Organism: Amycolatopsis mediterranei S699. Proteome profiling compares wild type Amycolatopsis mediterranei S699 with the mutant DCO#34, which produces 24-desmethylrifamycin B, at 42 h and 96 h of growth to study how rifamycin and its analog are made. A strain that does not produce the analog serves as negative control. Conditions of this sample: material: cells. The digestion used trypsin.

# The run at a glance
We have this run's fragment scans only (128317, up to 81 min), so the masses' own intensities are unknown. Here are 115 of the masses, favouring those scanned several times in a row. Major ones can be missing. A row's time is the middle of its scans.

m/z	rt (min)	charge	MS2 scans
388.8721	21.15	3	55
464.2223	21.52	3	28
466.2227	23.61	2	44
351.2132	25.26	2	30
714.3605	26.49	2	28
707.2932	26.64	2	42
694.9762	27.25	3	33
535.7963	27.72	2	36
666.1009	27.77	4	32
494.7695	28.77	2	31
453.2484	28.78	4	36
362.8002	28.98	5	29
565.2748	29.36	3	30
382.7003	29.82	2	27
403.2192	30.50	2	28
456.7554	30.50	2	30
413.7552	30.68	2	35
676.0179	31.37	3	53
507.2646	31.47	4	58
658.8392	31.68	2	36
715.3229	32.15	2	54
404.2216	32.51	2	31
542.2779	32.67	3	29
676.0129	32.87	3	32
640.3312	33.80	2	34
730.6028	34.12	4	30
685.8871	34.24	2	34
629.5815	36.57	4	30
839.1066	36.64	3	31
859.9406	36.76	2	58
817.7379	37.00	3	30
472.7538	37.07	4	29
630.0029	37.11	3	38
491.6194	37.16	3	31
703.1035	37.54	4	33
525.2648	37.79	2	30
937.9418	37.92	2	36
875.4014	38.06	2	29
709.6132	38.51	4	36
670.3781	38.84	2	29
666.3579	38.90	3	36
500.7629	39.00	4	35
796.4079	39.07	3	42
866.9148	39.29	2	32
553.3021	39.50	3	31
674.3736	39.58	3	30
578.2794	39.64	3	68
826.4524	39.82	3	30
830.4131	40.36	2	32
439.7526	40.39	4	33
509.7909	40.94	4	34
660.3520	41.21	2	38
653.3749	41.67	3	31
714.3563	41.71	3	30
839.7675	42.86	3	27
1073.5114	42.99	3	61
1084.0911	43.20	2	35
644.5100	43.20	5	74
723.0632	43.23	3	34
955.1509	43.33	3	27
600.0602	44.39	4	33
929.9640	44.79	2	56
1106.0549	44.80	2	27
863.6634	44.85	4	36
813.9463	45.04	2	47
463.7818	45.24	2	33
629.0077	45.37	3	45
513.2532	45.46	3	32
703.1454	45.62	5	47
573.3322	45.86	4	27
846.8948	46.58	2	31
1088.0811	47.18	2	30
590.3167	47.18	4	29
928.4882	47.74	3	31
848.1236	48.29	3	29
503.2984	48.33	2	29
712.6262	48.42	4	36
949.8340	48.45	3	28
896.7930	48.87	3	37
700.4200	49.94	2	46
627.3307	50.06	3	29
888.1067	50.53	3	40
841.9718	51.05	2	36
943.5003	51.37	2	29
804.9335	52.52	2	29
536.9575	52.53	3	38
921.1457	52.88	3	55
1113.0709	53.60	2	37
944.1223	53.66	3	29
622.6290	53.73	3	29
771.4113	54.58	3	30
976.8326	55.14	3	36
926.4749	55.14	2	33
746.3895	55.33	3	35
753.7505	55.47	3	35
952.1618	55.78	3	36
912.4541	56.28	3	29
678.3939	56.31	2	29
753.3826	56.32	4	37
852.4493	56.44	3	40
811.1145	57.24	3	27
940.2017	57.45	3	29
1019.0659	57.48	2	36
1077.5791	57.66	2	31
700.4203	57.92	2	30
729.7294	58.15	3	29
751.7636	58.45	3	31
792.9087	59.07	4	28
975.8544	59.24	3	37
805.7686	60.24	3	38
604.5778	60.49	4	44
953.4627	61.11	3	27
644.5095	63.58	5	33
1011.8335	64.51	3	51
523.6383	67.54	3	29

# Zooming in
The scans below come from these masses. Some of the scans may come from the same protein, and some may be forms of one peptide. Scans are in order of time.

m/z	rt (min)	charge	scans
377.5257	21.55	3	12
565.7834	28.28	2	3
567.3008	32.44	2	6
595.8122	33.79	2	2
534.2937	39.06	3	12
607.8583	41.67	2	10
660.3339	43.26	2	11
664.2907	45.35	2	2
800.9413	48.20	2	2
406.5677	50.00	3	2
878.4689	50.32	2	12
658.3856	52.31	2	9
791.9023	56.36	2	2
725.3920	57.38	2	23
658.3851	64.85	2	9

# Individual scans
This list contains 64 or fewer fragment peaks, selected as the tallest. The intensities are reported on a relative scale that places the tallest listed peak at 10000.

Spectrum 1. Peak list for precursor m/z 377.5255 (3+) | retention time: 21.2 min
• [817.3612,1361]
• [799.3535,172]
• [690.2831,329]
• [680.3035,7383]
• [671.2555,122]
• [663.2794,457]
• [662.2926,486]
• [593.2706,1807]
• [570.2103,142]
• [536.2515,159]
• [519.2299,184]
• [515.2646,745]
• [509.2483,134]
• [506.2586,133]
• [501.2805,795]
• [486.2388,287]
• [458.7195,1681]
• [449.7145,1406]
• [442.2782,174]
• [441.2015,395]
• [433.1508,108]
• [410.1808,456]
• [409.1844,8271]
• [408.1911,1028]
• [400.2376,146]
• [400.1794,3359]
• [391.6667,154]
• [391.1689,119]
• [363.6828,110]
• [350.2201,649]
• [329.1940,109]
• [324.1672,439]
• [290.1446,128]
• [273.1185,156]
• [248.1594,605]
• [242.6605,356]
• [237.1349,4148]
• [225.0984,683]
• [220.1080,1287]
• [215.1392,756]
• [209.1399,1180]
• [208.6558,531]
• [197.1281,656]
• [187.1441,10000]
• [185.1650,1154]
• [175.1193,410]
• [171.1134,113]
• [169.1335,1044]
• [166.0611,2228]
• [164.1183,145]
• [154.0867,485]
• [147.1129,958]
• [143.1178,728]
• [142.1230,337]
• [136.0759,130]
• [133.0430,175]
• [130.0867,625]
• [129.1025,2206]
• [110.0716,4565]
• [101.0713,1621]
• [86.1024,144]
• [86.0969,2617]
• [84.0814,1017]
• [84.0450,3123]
Match: TLVHSGQC[Carbamidomethyl]TK
Conf.: 99%
From: Zn-dependent alcohol dehydrogenase class III (RAM_43205, A0A9R0P689)
Annotation: 84.0450 [Q-NH3 immonium]; 84.0814 [K-NH3 immonium]; 86.0969 [L/I immonium]; 101.0713 [Q immonium]; 110.0716 [H immonium]; 129.1025 [y1-H2O]; 130.0867 [y1-NH3]; 133.0430 [C(cam) immonium]; 147.1129 [y1]; 187.1441 [a2]; 197.1281 [b2-H2O]; 209.1399 [internal VH-CO]; 215.1392 [b2]; 225.0984 [internal HS]; 237.1349 [internal VH]; 248.1594 [y2]; 273.1185 [internal SGQ]; 324.1672 [internal VHS]; 350.2201 [internal LVH]; 391.1689 [y3-NH3]; 400.1794 [y7-H2O(2+)]; 408.1911 [y3]; 409.1844 [y7(2+)]; 410.1808 [internal HSGQ]; 433.1508 [internal SGQC[Carbamidomethyl]]; 449.7145 [y8-H2O(2+)]; 458.7195 [y8(2+)]; 506.2586 [y9-H2O(2+)]; 515.2646 [y9(2+)]; 536.2515 [y4]; 593.2706 [y5]; 662.2926 [y6-H2O]; 663.2794 [y6-NH3]; 680.3035 [y6]; 799.3535 [y7-H2O]; 817.3612 [y7]

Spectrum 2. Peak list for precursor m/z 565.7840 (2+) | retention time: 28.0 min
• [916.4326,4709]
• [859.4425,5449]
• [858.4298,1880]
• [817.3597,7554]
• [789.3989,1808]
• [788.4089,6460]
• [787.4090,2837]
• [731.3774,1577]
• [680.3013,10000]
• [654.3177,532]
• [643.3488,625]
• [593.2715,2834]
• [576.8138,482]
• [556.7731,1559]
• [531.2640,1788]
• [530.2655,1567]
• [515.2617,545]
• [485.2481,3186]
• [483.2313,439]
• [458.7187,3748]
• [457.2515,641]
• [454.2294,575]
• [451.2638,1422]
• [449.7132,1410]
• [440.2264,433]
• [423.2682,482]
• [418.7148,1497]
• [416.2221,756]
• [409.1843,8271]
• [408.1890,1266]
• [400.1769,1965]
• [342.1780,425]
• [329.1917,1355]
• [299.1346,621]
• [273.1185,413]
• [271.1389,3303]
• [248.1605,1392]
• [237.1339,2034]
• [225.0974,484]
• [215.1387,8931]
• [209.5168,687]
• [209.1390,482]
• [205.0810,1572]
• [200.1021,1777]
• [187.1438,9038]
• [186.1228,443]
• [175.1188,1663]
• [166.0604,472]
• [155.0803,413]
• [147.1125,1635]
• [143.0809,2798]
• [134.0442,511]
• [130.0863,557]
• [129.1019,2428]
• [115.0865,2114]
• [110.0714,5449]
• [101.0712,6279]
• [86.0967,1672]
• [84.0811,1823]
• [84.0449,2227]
Same neutral mass as scan 1, at another charge, but 7 min later. The peaks in common include scan 1's y2, y3, y5, y6, y7, y7(2+), y8(2+) and y9(2+).
Match: TLVHSGQC[Carbamidomethyl]TK
Conf.: 99%
From: Zn-dependent alcohol dehydrogenase class III (RAM_43205, A0A9R0P689)
Annotation: 84.0449 [Q-NH3 immonium]; 84.0811 [K-NH3 immonium]; 86.0967 [L/I immonium]; 101.0712 [Q immonium]; 110.0714 [H immonium]; 129.1019 [y1-H2O]; 130.0863 [y1-NH3]; 147.1125 [y1]; 187.1438 [a2]; 209.1390 [internal VH-CO]; 215.1387 [b2]; 225.0974 [internal HS]; 237.1339 [internal VH]; 248.1605 [y2]; 273.1185 [internal SGQ]; 400.1769 [y7-H2O(2+)]; 408.1890 [y3]; 409.1843 [y7(2+)]; 423.2682 [a4]; 449.7132 [y8-H2O(2+)]; 451.2638 [b4]; 458.7187 [y8(2+)]; 515.2617 [y9(2+)]; 556.7731 [parent-H2O(2+)]; 593.2715 [y5]; 680.3013 [y6]; 817.3597 [y7]; 916.4326 [y8]
Probable co-eluting peptide: AAQAGSLNSPGR/2 at m/z 564.79, with 143.0809 [b2]; 175.1188 [y1]; 271.1389 [b3]; 329.1917 [y3]; 342.1780 [b4]; 416.2221 [y4]; 530.2655 [y5]; 643.3488 [y6]; 787.4090 [y8]

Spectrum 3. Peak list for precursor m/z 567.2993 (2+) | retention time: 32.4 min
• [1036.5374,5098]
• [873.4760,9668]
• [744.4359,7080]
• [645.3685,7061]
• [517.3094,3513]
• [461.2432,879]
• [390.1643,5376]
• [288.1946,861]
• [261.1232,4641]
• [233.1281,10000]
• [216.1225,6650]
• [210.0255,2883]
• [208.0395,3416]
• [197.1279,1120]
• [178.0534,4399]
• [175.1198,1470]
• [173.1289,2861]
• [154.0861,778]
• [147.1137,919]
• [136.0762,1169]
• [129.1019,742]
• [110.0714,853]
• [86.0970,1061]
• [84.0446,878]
Match: PYEVQGVVSR
Conf.: 99%
From: Zn-dependent alcohol dehydrogenase class III (RAM_43205, A0A9R0P689)
Annotation: 84.0446 [E-H2O immonium]; 136.0762 [Y immonium]; 175.1198 [y1]; 233.1281 [a2]; 261.1232 [b2]; 390.1643 [b3]; 517.3094 [y5]; 645.3685 [y6]; 744.4359 [y7]; 873.4760 [y8]; 1036.5374 [y9]

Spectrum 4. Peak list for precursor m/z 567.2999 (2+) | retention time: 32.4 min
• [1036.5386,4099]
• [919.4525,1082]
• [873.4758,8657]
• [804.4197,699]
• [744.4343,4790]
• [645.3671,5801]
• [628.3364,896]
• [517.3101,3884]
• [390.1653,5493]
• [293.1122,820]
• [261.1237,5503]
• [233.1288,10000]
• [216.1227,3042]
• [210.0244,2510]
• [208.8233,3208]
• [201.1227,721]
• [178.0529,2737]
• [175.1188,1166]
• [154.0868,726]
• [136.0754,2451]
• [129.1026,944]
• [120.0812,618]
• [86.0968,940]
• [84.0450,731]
The same precursor as scan 3 and at about the same time. Shared peaks include scan 3's b2, b3, y1, y5, y6, y7, y8 and y9.
Match: PYEVQGVVSR
Conf.: 99%
From: Zn-dependent alcohol dehydrogenase class III (RAM_43205, A0A9R0P689)
Annotation: 84.0450 [E-H2O immonium]; 136.0754 [Y immonium]; 175.1188 [y1]; 233.1288 [a2]; 261.1237 [b2]; 293.1122 [internal YE]; 390.1653 [b3]; 517.3101 [y5]; 628.3364 [y6-NH3]; 645.3671 [y6]; 744.4343 [y7]; 873.4758 [y8]; 1036.5386 [y9]

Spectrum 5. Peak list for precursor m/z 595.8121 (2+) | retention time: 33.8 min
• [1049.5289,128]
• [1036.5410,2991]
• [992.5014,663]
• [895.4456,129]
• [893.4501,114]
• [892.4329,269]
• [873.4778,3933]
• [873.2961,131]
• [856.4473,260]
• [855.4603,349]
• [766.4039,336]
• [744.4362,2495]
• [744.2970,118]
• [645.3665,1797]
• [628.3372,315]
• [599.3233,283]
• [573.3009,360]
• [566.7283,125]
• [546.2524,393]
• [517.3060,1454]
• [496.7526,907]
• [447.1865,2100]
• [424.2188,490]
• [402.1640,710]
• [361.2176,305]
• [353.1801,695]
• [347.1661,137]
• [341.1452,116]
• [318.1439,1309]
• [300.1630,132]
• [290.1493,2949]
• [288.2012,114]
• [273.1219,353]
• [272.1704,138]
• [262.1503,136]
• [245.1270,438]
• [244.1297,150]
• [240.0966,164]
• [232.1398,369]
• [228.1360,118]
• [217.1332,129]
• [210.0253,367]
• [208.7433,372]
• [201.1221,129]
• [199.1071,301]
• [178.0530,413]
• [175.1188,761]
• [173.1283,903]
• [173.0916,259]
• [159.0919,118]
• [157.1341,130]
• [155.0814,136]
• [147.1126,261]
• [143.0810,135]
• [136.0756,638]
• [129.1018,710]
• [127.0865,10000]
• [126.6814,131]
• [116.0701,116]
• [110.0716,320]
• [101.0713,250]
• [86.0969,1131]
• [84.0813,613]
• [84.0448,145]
Compared with scan 4, this peptide measures about 57.02 Da heavier. Shared peaks include scan 4's y1, y5, y6, y7, y8 and y9. Shifted by that mass: scan 4's b2 to 318.1439, b3 to 447.1865.
Match: [Carbamidomethyl]-PYEVQGVVSR
Conf.: 75%
From: Zn-dependent alcohol dehydrogenase class III (RAM_43205, A0A9R0P689), if the peptide is right
Annotation: 84.0448 [E-H2O immonium]; 101.0713 [Q immonium]; 127.0865 [a1]; 136.0756 [Y immonium]; 155.0814 [b1]; 175.1188 [y1]; 228.1360 [internal VQ]; 245.1270 [y2-NH3]; 262.1503 [y2]; 290.1493 [a2]; 318.1439 [b2]; 361.2176 [y3]; 447.1865 [b3]; 517.3060 [y5]; 546.2524 [b4]; 628.3372 [y6-NH3]; 645.3665 [y6]; 744.4362 [y7]; 855.4603 [y8-H2O]; 856.4473 [y8-NH3]; 873.4778 [y8]; 1036.5410 [y9]

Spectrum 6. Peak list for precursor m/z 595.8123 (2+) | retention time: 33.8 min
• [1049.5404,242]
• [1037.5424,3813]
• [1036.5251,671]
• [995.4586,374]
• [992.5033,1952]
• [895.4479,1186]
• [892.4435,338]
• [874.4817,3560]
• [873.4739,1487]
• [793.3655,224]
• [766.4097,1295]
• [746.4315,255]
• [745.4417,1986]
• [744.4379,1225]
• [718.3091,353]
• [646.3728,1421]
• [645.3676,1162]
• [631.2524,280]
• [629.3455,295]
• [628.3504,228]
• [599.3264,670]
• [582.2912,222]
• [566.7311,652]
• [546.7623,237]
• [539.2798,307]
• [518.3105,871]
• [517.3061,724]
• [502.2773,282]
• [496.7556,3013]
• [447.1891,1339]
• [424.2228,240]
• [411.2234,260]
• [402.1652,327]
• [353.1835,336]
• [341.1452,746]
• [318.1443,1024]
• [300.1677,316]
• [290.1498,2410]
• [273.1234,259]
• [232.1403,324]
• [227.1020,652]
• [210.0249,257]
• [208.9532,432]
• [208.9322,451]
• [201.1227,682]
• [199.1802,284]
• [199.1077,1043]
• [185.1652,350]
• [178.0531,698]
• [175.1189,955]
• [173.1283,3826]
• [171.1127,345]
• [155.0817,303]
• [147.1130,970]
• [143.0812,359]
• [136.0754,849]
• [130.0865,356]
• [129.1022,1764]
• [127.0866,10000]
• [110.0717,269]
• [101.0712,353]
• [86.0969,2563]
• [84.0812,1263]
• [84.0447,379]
Relative to scan 4, this peptide measures about 57.02 Da heavier. Shared peaks include that scan's y1, y5, y6, y7, y8 and y9. Shifted by that mass: that scan's b2 to 318.1443, b3 to 447.1891.
Match: [Carbamidomethyl]-PYEVQGVVSR
Conf.: 90%
From: Zn-dependent alcohol dehydrogenase class III (RAM_43205, A0A9R0P689)
Annotation: 84.0447 [E-H2O immonium]; 101.0712 [Q immonium]; 127.0866 [a1]; 136.0754 [Y immonium]; 155.0817 [b1]; 175.1189 [y1]; 290.1498 [a2]; 318.1443 [b2]; 447.1891 [b3]; 517.3061 [y5]; 628.3504 [y6-NH3]; 645.3676 [y6]; 744.4379 [y7]; 873.4739 [y8]; 1036.5251 [y9]

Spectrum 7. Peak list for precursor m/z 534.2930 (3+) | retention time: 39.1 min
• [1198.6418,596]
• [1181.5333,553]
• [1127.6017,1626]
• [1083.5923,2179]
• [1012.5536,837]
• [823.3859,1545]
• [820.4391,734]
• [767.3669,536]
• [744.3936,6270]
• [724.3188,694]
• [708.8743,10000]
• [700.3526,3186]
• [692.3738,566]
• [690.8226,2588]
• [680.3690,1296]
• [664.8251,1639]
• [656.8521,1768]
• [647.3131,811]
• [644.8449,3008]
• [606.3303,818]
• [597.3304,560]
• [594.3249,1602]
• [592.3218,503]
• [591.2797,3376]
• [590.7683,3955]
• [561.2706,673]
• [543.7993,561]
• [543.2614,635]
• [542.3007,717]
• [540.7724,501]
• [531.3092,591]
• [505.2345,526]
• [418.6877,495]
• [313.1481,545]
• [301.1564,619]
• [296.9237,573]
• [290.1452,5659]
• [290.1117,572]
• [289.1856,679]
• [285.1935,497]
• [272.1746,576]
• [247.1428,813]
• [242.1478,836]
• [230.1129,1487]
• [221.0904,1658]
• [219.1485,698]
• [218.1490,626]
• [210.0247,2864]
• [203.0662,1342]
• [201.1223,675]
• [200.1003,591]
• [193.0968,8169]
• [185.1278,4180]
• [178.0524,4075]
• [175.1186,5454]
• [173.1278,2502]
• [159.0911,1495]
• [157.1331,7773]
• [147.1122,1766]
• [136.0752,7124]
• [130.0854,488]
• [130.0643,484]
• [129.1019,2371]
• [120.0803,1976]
Match: LAGATTIIAIDRDDR
Conf.: 99%
From: Zn-dependent alcohol dehydrogenase class III (RAM_43205, A0A9R0P689)
Annotation: 157.1331 [a2]; 175.1186 [y1]; 185.1278 [b2]; 230.1129 [internal GAT]; 242.1478 [b3]; 290.1452 [y2]; 543.2614 [y4-H2O]; 543.7993 [y9(2+)]; 561.2706 [y4]; 594.3249 [y10(2+)]; 644.8449 [y11(2+)]; 680.3690 [y12(2+)]; 708.8743 [y13(2+)]; 744.3936 [y14(2+)]

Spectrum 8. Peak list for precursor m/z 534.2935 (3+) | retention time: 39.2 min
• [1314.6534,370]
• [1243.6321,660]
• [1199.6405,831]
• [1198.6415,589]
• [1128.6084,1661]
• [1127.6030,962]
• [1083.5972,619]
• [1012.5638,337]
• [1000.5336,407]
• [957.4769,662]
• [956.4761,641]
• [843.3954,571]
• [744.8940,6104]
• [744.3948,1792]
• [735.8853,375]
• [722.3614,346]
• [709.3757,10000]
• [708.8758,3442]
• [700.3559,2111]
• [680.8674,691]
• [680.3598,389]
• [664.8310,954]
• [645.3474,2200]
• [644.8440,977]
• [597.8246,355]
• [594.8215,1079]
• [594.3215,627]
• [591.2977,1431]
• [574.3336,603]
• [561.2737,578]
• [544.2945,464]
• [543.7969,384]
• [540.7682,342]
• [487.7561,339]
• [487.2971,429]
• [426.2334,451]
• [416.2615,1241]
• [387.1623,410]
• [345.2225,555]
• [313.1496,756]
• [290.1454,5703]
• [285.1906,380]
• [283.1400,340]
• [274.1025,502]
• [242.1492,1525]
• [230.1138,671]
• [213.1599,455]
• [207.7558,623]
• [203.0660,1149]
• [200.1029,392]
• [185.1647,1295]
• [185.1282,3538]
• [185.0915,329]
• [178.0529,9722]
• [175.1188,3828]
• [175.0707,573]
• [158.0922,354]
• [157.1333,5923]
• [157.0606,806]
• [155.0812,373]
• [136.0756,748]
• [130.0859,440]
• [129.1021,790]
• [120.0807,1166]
The same precursor as scan 7 and at about the same time. Recurring here: scan 7's y2, y4, y9(2+), y10(2+), y11(2+), y12(2+), y13(2+) and y14(2+).
Match: LAGATTIIAIDRDDR
Conf.: 99%
From: Zn-dependent alcohol dehydrogenase class III (RAM_43205, A0A9R0P689)
Annotation: 157.1333 [a2]; 158.0922 [y1-NH3]; 175.1188 [y1]; 185.1282 [b2]; 200.1029 [internal AGA]; 230.1138 [internal GAT]; 242.1492 [b3]; 290.1454 [y2]; 387.1623 [y3-H2O]; 543.7969 [y9(2+)]; 544.2945 [y9(2+)+i]; 561.2737 [y4]; 594.3215 [y10(2+)]; 644.8440 [y11(2+)]; 680.3598 [y12(2+)]; 700.3559 [y13-NH3(2+)]; 708.8758 [y13(2+)]; 735.8853 [y14-NH3(2+)]; 744.3948 [y14(2+)]; 843.3954 [y7-NH3]; 956.4761 [y8-NH3]; 957.4769 [y8-NH3+i]

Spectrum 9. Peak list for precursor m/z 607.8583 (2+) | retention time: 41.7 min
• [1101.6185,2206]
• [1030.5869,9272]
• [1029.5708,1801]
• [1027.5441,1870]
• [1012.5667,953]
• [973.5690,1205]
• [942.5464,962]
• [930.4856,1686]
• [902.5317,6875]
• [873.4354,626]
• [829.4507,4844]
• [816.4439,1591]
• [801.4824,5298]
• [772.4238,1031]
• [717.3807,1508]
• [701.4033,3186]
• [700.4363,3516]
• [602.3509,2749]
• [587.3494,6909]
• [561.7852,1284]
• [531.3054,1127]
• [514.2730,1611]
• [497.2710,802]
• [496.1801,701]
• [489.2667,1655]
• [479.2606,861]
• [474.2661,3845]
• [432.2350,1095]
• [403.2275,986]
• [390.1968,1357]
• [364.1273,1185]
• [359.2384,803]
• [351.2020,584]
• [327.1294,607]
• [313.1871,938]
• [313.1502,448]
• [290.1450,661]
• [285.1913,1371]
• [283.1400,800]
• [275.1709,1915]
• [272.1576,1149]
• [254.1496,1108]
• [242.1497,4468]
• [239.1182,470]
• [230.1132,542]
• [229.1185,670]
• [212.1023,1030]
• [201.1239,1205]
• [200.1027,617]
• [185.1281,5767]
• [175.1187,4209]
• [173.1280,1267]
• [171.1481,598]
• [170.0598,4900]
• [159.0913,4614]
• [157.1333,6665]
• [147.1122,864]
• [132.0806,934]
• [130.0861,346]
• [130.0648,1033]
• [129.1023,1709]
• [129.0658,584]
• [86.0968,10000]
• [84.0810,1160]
Relative to scan 7, the neutral mass is about 386.16 Da lighter. Shared peaks include that scan's b2, b3, y1 and y2.
Match: LAGATTIIAIDR
Conf.: 99%
From: Zn-dependent alcohol dehydrogenase class III (RAM_43205, A0A9R0P689)
Annotation: 86.0968 [L/I immonium]; 129.0658 [internal AG]; 157.1333 [a2]; 175.1187 [y1]; 185.1281 [b2]; 200.1027 [internal AGA]; 201.1239 [internal ID-CO]; 212.1023 [internal GAT-H2O]; 229.1185 [internal ID]; 230.1132 [internal GAT]; 242.1497 [b3]; 285.1913 [a4]; 290.1450 [y2]; 313.1871 [b4]; 403.2275 [y3]; 474.2661 [y4]; 497.2710 [b6-H2O]; 587.3494 [y5]; 700.4363 [y6]; 801.4824 [y7]; 902.5317 [y8]; 973.5690 [y9]; 1030.5869 [y10]; 1101.6185 [y11]
Probable co-eluting peptide: WPNDVLVDGAK/2 at m/z 607.32, with 147.1122 [y1]; 275.1709 [y3]; 390.1968 [y4]; 489.2667 [y5]; 602.3509 [y6]; 816.4439 [y8]; 930.4856 [y9]; 1027.5441 [y10]

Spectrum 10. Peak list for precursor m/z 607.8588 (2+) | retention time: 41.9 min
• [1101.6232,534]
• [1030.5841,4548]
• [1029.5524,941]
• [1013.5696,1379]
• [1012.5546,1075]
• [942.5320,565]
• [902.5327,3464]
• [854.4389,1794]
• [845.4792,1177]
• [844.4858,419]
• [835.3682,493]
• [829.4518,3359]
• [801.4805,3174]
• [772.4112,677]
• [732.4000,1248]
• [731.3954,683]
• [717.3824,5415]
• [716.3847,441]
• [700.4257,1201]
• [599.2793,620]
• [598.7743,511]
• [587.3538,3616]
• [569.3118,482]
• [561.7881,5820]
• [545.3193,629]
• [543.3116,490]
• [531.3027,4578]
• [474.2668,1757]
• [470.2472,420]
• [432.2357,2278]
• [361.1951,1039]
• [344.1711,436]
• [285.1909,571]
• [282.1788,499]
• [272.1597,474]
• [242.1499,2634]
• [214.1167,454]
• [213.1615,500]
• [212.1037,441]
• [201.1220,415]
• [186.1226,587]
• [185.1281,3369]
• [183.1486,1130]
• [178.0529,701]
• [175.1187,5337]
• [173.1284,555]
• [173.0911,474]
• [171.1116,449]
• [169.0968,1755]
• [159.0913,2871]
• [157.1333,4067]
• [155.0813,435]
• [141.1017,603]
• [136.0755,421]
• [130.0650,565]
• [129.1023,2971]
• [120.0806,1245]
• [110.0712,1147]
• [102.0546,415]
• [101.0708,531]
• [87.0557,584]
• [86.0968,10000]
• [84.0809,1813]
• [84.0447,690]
The same precursor as scan 9 and at about the same time. Recurring here: scan 9's b3, y1, y4, y5, y7, y8, y10 and y11.
Match: LAGATTIIAIDR
Conf.: 99%
From: Zn-dependent alcohol dehydrogenase class III (RAM_43205, A0A9R0P689)
Annotation: 86.0968 [L/I immonium]; 155.0813 [internal AT-H2O]; 157.1333 [a2]; 173.0911 [internal AT]; 175.1187 [y1]; 185.1281 [b2]; 242.1499 [b3]; 474.2668 [y4]; 587.3538 [y5]; 801.4805 [y7]; 902.5327 [y8]; 1013.5696 [y10-NH3]; 1030.5841 [y10]; 1101.6232 [y11]

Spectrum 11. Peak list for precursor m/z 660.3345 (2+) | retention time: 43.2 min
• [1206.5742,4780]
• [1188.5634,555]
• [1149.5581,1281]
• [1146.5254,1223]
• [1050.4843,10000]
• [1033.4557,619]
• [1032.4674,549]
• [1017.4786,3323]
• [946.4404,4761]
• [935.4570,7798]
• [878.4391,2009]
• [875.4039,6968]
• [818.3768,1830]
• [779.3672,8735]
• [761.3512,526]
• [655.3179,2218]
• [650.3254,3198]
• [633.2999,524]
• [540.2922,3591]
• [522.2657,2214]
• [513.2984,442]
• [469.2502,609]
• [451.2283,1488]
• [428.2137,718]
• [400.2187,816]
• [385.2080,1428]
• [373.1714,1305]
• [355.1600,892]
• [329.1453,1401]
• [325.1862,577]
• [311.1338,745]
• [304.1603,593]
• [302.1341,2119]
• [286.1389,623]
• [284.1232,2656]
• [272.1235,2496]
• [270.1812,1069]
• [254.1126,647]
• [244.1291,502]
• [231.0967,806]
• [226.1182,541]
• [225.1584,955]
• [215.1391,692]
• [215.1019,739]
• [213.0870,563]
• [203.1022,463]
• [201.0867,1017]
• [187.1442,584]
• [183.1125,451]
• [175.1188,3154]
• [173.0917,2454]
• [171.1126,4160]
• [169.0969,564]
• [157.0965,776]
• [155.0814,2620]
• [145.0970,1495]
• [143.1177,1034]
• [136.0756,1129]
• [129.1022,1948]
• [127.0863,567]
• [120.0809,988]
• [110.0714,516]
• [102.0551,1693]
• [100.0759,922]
Match: IGVDGVEQAFER
Conf.: 99%
From: Zn-dependent alcohol dehydrogenase class III (RAM_43205, A0A9R0P689)
Annotation: 102.0551 [E immonium]; 120.0809 [F immonium]; 129.1022 [internal GV-CO]; 143.1177 [a2]; 157.0965 [internal GV]; 171.1126 [b2]; 175.1188 [y1]; 215.1019 [internal VD]; 270.1812 [b3]; 272.1235 [internal GVD]; 286.1389 [internal GVE]; 304.1603 [y2]; 311.1338 [internal EQA-H2O]; 329.1453 [internal EQA]; 385.2080 [b4]; 428.2137 [internal VEQA]; 451.2283 [y3]; 522.2657 [y4]; 633.2999 [y5-NH3]; 650.3254 [y5]; 761.3512 [y6-H2O]; 779.3672 [y6]; 878.4391 [y7]; 935.4570 [y8]; 1032.4674 [y9-H2O]; 1033.4557 [y9-NH3]; 1050.4843 [y9]; 1149.5581 [y10]; 1188.5634 [y11-H2O]; 1206.5742 [y11]
Probable co-eluting peptide: ATEAAGYDAFFR/2 at m/z 659.81, with 173.0917 [b2]; 302.1341 [b3]; 373.1714 [b4]; 540.2922 [y4]; 655.3179 [y5]; 818.3768 [y6]; 875.4039 [y7]; 946.4404 [y8]; 1017.4786 [y9]; 1146.5254 [y10]

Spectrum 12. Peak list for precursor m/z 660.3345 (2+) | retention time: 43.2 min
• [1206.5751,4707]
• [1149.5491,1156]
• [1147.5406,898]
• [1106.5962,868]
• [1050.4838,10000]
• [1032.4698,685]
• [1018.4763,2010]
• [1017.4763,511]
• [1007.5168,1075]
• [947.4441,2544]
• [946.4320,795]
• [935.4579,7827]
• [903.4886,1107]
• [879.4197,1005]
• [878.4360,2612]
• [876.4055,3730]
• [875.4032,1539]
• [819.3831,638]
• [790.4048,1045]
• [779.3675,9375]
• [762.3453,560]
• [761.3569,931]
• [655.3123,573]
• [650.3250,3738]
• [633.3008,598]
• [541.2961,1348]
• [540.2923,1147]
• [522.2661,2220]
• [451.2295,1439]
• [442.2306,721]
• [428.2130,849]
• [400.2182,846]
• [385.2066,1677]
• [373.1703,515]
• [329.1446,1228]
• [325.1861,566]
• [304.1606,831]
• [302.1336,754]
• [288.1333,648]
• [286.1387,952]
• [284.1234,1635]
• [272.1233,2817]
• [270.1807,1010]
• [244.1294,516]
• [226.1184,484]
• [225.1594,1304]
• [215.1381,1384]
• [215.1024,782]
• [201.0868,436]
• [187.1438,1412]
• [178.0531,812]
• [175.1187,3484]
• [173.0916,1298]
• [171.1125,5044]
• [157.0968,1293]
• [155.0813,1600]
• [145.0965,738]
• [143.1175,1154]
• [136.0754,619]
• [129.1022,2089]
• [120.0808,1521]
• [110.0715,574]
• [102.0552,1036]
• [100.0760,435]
Same precursor as scan 11 and at about the same time. The peaks in common include that scan's y4, y5, y6, y7, y8, y9, y10 and y11.
Match: IGVDGVEQAFER
Conf.: 99%
From: Zn-dependent alcohol dehydrogenase class III (RAM_43205, A0A9R0P689)
Annotation: 102.0552 [E immonium]; 120.0808 [F immonium]; 129.1022 [internal GV-CO]; 143.1175 [a2]; 157.0968 [internal GV]; 171.1125 [b2]; 175.1187 [y1]; 215.1024 [internal VD]; 270.1807 [b3]; 272.1233 [internal GVD]; 286.1387 [internal GVE]; 304.1606 [y2]; 329.1446 [internal EQA]; 385.2066 [b4]; 428.2130 [internal VEQA]; 442.2306 [b5]; 451.2295 [y3]; 522.2661 [y4]; 541.2961 [b6]; 633.3008 [y5-NH3]; 650.3250 [y5]; 761.3569 [y6-H2O]; 762.3453 [y6-NH3]; 779.3675 [y6]; 878.4360 [y7]; 935.4579 [y8]; 1032.4698 [y9-H2O]; 1050.4838 [y9]; 1149.5491 [y10]; 1206.5751 [y11]
Probable co-eluting peptide: ATEAAGYDAFFR/2 at m/z 659.81, with 173.0916 [b2]; 302.1336 [b3]; 373.1703 [b4]; 540.2923 [y4]; 875.4032 [y7]; 1017.4763 [y9]

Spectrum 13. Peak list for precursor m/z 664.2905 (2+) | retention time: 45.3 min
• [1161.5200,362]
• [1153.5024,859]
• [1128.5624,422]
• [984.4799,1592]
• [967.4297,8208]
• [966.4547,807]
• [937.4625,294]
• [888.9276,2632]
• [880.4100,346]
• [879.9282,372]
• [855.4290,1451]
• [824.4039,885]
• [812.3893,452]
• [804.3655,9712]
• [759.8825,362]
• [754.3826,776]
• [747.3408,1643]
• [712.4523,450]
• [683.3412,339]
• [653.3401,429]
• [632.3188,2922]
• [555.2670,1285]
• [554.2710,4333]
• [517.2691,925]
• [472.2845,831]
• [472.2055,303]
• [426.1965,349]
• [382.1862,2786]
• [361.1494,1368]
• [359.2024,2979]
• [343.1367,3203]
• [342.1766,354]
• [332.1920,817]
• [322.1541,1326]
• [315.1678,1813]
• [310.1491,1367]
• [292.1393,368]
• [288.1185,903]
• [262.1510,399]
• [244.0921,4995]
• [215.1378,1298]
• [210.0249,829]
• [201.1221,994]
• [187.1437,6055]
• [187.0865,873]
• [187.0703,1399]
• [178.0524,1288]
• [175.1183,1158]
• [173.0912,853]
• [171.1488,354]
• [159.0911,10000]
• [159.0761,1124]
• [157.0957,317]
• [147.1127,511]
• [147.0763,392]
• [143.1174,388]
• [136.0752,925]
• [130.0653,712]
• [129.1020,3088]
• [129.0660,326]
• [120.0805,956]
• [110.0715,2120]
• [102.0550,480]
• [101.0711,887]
Match: SSWYGDC[Carbamidomethyl]LPSR
Conf.: 99%
From: Zn-dependent alcohol dehydrogenase class III (RAM_43205, A0A9R0P689)
Annotation: 136.0752 [Y immonium]; 147.0763 [a2]; 159.0911 [W immonium]; 175.1183 [y1]; 262.1510 [y2]; 342.1766 [y3-NH3]; 343.1367 [b3-H2O]; 359.2024 [y3]; 361.1494 [b3]; 472.2845 [y4]; 632.3188 [y5]; 747.3408 [y6]; 804.3655 [y7]; 967.4297 [y8]; 1153.5024 [y9]

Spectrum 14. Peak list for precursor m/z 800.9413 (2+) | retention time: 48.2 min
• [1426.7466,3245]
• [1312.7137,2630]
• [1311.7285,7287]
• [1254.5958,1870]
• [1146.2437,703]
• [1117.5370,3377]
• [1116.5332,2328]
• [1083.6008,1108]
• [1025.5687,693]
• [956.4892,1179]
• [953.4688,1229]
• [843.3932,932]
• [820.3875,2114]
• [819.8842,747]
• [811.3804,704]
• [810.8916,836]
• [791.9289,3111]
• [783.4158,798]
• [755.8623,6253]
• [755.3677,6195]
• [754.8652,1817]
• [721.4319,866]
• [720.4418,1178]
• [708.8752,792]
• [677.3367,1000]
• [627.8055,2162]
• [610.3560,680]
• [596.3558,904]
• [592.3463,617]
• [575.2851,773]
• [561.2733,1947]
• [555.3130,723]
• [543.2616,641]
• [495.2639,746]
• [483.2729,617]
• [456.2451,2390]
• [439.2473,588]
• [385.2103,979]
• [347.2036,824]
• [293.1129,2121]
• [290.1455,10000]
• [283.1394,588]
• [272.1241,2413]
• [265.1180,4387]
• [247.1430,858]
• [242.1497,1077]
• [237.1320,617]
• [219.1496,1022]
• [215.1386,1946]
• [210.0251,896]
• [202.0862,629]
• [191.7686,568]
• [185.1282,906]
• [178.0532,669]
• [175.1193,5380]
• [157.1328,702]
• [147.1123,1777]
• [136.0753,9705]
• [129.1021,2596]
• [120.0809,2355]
Same neutral mass as scan 8, in a different charge state, but 9 min later. The peaks in common include that scan's b2, b3, y1, y2, y4 and y13(2+).
Match: LAGATTIIAIDRDDR
Conf.: 90%
From: Zn-dependent alcohol dehydrogenase class III (RAM_43205, A0A9R0P689)
Annotation: 157.1328 [a2]; 175.1193 [y1]; 185.1282 [b2]; 242.1497 [b3]; 290.1455 [y2]; 543.2616 [y4-H2O]; 561.2733 [y4]; 610.3560 [b7-H2O]; 708.8752 [y13(2+)]; 791.9289 [parent-H2O(2+)]; 843.3932 [y7-NH3]; 1311.7285 [b13]; 1426.7466 [b14]

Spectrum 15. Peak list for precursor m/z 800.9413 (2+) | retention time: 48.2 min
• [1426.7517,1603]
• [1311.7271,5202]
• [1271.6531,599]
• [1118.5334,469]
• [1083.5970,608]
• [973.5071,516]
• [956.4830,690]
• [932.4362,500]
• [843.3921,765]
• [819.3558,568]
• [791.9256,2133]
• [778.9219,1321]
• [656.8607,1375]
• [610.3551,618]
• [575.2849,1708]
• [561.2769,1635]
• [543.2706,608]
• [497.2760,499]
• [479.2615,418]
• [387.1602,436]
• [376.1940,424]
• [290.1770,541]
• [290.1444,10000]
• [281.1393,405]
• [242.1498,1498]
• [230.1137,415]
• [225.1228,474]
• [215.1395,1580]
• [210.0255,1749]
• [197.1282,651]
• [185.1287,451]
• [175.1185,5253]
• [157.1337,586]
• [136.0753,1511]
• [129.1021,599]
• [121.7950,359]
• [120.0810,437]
Same precursor as scan 14 and at about the same time. Shared peaks include scan 14's b2, b3, b13, b14, y1, y2 and y4.
Match: LAGATTIIAIDRDDR
Conf.: 90%
From: Zn-dependent alcohol dehydrogenase class III (RAM_43205, A0A9R0P689)
Annotation: 157.1337 [a2]; 175.1185 [y1]; 185.1287 [b2]; 197.1282 [internal TI-H2O]; 215.1395 [internal TI]; 230.1137 [internal GAT]; 242.1498 [b3]; 290.1444 [y2]; 387.1602 [y3-H2O]; 497.2760 [b6-H2O]; 561.2769 [y4]; 610.3551 [b7-H2O]; 791.9256 [parent-H2O(2+)]; 843.3921 [y7-NH3]; 956.4830 [y8-NH3]; 973.5071 [y8]; 1271.6531 [y11-NH3]; 1311.7271 [b13]; 1426.7517 [b14]

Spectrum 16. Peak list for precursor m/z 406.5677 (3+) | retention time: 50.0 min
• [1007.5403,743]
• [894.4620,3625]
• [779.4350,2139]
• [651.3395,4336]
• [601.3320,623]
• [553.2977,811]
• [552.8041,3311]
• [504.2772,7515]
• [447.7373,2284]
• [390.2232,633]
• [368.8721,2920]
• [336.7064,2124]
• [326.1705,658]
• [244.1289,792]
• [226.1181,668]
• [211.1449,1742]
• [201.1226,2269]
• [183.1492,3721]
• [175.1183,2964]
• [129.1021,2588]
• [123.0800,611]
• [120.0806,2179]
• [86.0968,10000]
Match: LPLDKFVTER
Conf.: 99%
From: Zn-dependent alcohol dehydrogenase class III (RAM_43205, A0A9R0P689)
Annotation: 86.0968 [L/I immonium]; 120.0806 [F immonium]; 175.1183 [y1]; 183.1492 [a2]; 201.1226 [internal VT]; 211.1449 [b2]; 244.1289 [y4-NH3(2+)]; 326.1705 [y5(2+)]; 368.8721 [y9(3+)]; 390.2232 [y6(2+)]; 447.7373 [y7(2+)]; 504.2772 [y4]; 552.8041 [y9(2+)]; 601.3320 [internal PLDKF]; 651.3395 [y5]; 779.4350 [y6]; 894.4620 [y7]; 1007.5403 [y8]

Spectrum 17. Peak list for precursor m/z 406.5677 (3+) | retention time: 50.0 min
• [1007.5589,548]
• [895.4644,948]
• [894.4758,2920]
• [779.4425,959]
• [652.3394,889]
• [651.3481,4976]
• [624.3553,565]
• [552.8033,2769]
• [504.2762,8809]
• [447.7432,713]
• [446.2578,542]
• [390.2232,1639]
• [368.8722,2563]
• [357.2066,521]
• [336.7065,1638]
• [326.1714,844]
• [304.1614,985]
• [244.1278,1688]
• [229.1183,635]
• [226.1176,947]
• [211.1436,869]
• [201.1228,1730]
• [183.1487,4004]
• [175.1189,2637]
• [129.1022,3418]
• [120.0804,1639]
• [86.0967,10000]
The same precursor as scan 16 and at about the same time. The peaks in common include that scan's y5(2+), y6, y6(2+), y7, y7(2+), y8, y9(2+) and y9(3+).
Match: LPLDKFVTER
Conf.: 99%
From: Zn-dependent alcohol dehydrogenase class III (RAM_43205, A0A9R0P689)
Annotation: 86.0967 [L/I immonium]; 120.0804 [F immonium]; 175.1189 [y1]; 183.1487 [a2]; 201.1228 [internal VT]; 211.1436 [b2]; 229.1183 [internal LD]; 244.1278 [y4-NH3(2+)]; 304.1614 [y2]; 326.1714 [y5(2+)]; 368.8722 [y9(3+)]; 390.2232 [y6(2+)]; 447.7432 [y7(2+)]; 504.2762 [y4]; 552.8033 [y9(2+)]; 651.3481 [y5]; 779.4425 [y6]; 894.4758 [y7]; 1007.5589 [y8]

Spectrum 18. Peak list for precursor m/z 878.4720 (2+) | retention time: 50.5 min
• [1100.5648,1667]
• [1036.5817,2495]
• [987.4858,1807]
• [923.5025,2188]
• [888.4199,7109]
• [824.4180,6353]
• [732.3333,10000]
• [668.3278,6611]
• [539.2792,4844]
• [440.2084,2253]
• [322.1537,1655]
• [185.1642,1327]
Match: DLAGTVVLVGVPTPDM[Oxidation]R
Conf.: 90%
From: Zn-dependent alcohol dehydrogenase class III (RAM_43205, A0A9R0P689)
Annotation: 322.1537 [y2]; 440.2084 [b5-H2O]; 539.2792 [b6-H2O]; 668.3278 [y6-CH4SO]; 732.3333 [y6]; 824.4180 [y8-CH4SO]; 888.4199 [y8]; 987.4858 [y9]; 1100.5648 [y10]

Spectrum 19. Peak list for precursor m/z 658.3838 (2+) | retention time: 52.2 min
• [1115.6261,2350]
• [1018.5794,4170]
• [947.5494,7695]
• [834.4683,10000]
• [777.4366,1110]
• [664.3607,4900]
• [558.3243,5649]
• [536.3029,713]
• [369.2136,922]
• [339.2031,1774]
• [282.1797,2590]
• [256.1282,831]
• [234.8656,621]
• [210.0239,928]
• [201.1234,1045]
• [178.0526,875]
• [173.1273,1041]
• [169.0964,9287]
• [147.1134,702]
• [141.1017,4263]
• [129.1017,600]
Match: LSPALGIGAFLEK
Conf.: 99%
From: Zn-dependent alcohol dehydrogenase class III (RAM_43205, A0A9R0P689)
Annotation: 129.1017 [y1-H2O]; 141.1017 [internal PA-CO]; 147.1134 [y1]; 169.0964 [internal PA]; 173.1273 [a2]; 201.1234 [b2]; 256.1282 [internal SPA]; 282.1797 [internal PAL]; 339.2031 [internal PALG]; 369.2136 [b4]; 536.3029 [y4]; 558.3243 [y11(2+)]; 664.3607 [y6]; 777.4366 [y7]; 834.4683 [y8]; 947.5494 [y9]; 1018.5794 [y10]; 1115.6261 [y11]

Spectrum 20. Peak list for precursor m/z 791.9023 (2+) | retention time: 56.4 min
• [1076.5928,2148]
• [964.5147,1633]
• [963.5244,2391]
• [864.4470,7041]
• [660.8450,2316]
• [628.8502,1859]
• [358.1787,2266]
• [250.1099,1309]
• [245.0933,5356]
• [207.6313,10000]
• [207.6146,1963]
Match: DFPM[Oxidation]LVDLYLQGR
Conf.: 90%
From: Zn-dependent alcohol dehydrogenase class III (RAM_43205, A0A9R0P689)
Annotation: 245.0933 [b2-H2O]; 358.1787 [internal PM[Oxidation]L]; 628.8502 [y11-CH4SO(2+)]; 660.8450 [y11(2+)]; 864.4470 [y7]; 963.5244 [y8]; 1076.5928 [y9]

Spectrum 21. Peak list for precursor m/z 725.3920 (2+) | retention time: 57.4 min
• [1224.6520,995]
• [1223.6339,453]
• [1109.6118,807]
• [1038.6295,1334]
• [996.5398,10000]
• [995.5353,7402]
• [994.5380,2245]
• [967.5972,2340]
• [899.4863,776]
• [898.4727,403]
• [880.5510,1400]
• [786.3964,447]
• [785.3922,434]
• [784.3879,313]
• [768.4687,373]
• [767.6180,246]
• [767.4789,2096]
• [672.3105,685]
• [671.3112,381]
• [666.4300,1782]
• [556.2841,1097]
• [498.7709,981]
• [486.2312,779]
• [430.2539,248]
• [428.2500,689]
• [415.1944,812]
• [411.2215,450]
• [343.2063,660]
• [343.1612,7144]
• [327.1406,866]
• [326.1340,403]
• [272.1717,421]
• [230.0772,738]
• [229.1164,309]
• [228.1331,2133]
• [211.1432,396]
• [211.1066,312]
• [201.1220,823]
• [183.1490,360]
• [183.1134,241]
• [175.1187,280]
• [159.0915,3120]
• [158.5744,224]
Match: LNDLPLIDFFSR
Conf.: 99%
From: Zn-dependent alcohol dehydrogenase class III (RAM_43205, A0A9R0P689)
Annotation: 175.1187 [y1]; 211.1066 [b2-NH3]; 228.1331 [b2]; 326.1340 [b3-NH3]; 343.1612 [b3]; 556.2841 [y4]; 671.3112 [y5]; 784.3879 [y6]; 994.5380 [y8]

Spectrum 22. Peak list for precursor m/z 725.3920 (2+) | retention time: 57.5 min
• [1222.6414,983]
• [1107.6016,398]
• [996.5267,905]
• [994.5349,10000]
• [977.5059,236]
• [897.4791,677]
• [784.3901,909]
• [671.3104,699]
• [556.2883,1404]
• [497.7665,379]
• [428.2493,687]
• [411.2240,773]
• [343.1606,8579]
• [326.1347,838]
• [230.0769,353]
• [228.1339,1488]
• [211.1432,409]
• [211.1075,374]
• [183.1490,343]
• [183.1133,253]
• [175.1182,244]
Same precursor as scan 21 and at about the same time. Shared peaks include that scan's b2, b3, y1, y4, y5, y6 and y8.
Match: LNDLPLIDFFSR
Conf.: 99%
From: Zn-dependent alcohol dehydrogenase class III (RAM_43205, A0A9R0P689)
Annotation: 175.1182 [y1]; 183.1490 [internal LP-CO]; 211.1075 [b2-NH3]; 211.1432 [internal LP]; 228.1339 [b2]; 230.0769 [internal ND]; 326.1347 [b3-NH3]; 343.1606 [b3]; 497.7665 [y8(2+)]; 556.2883 [y4]; 671.3104 [y5]; 784.3901 [y6]; 897.4791 [y7]; 977.5059 [y8-NH3]; 994.5349 [y8]; 1107.6016 [y9]; 1222.6414 [y10]

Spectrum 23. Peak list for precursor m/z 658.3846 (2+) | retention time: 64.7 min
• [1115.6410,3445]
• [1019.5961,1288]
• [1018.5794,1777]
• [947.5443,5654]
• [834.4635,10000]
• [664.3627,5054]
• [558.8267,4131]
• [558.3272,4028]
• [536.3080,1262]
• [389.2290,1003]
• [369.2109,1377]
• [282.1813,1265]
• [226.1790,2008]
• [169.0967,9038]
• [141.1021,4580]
Same precursor as scan 19, but 12 min later. Recurring here: scan 19's b4, y4, y6, y8, y9, y10, y11 and y11(2+).
Match: LSPALGIGAFLEK
Conf.: 99%
From: Zn-dependent alcohol dehydrogenase class III (RAM_43205, A0A9R0P689)
Annotation: 141.1021 [internal PA-CO]; 169.0967 [internal PA]; 282.1813 [internal PAL]; 369.2109 [b4]; 389.2290 [y7(2+)]; 536.3080 [y4]; 558.3272 [y11(2+)]; 558.8267 [y11(2+)+i]; 664.3627 [y6]; 834.4635 [y8]; 947.5443 [y9]; 1018.5794 [y10]; 1115.6410 [y11]

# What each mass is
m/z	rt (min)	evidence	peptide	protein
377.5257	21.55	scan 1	TLVHSGQC[Carbamidomethyl]TK	Zn-dependent alcohol dehydrogenase class III (A0A9R0P689)
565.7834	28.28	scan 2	TLVHSGQC[Carbamidomethyl]TK	Zn-dependent alcohol dehydrogenase class III (A0A9R0P689)
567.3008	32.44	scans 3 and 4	PYEVQGVVSR	Zn-dependent alcohol dehydrogenase class III (A0A9R0P689)
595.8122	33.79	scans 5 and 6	[Carbamidomethyl]-PYEVQGVVSR	Zn-dependent alcohol dehydrogenase class III (A0A9R0P689)
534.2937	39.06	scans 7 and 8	LAGATTIIAIDRDDR	Zn-dependent alcohol dehydrogenase class III (A0A9R0P689)
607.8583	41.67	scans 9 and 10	LAGATTIIAIDR	Zn-dependent alcohol dehydrogenase class III (A0A9R0P689)
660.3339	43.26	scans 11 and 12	IGVDGVEQAFER	Zn-dependent alcohol dehydrogenase class III (A0A9R0P689)
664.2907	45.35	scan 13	SSWYGDC[Carbamidomethyl]LPSR	Zn-dependent alcohol dehydrogenase class III (A0A9R0P689)
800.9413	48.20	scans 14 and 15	LAGATTIIAIDRDDR	Zn-dependent alcohol dehydrogenase class III (A0A9R0P689)
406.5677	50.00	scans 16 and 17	LPLDKFVTER	Zn-dependent alcohol dehydrogenase class III (A0A9R0P689)
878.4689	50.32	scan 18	DLAGTVVLVGVPTPDM[Oxidation]R	Zn-dependent alcohol dehydrogenase class III (A0A9R0P689)
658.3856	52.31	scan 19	LSPALGIGAFLEK	Zn-dependent alcohol dehydrogenase class III (A0A9R0P689)
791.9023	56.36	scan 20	DFPM[Oxidation]LVDLYLQGR	Zn-dependent alcohol dehydrogenase class III (A0A9R0P689)
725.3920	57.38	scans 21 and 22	LNDLPLIDFFSR	Zn-dependent alcohol dehydrogenase class III (A0A9R0P689)
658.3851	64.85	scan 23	LSPALGIGAFLEK	Zn-dependent alcohol dehydrogenase class III (A0A9R0P689)

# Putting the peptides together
- Scans 1, 2, 3, 4, 6, 7, 8, 9, 10, 11, 12, 13, 14, 15, 16, 17, 18, 19, 20, 21, 22 and 23: 11 peptides of Zn-dependent alcohol dehydrogenase class III (RAM_43205, A0A9R0P689). These scans cover residues 2-11, 125-147, 201-215, 273-301 and 307-352 of its 365 residues. Scan 5 may belong here too.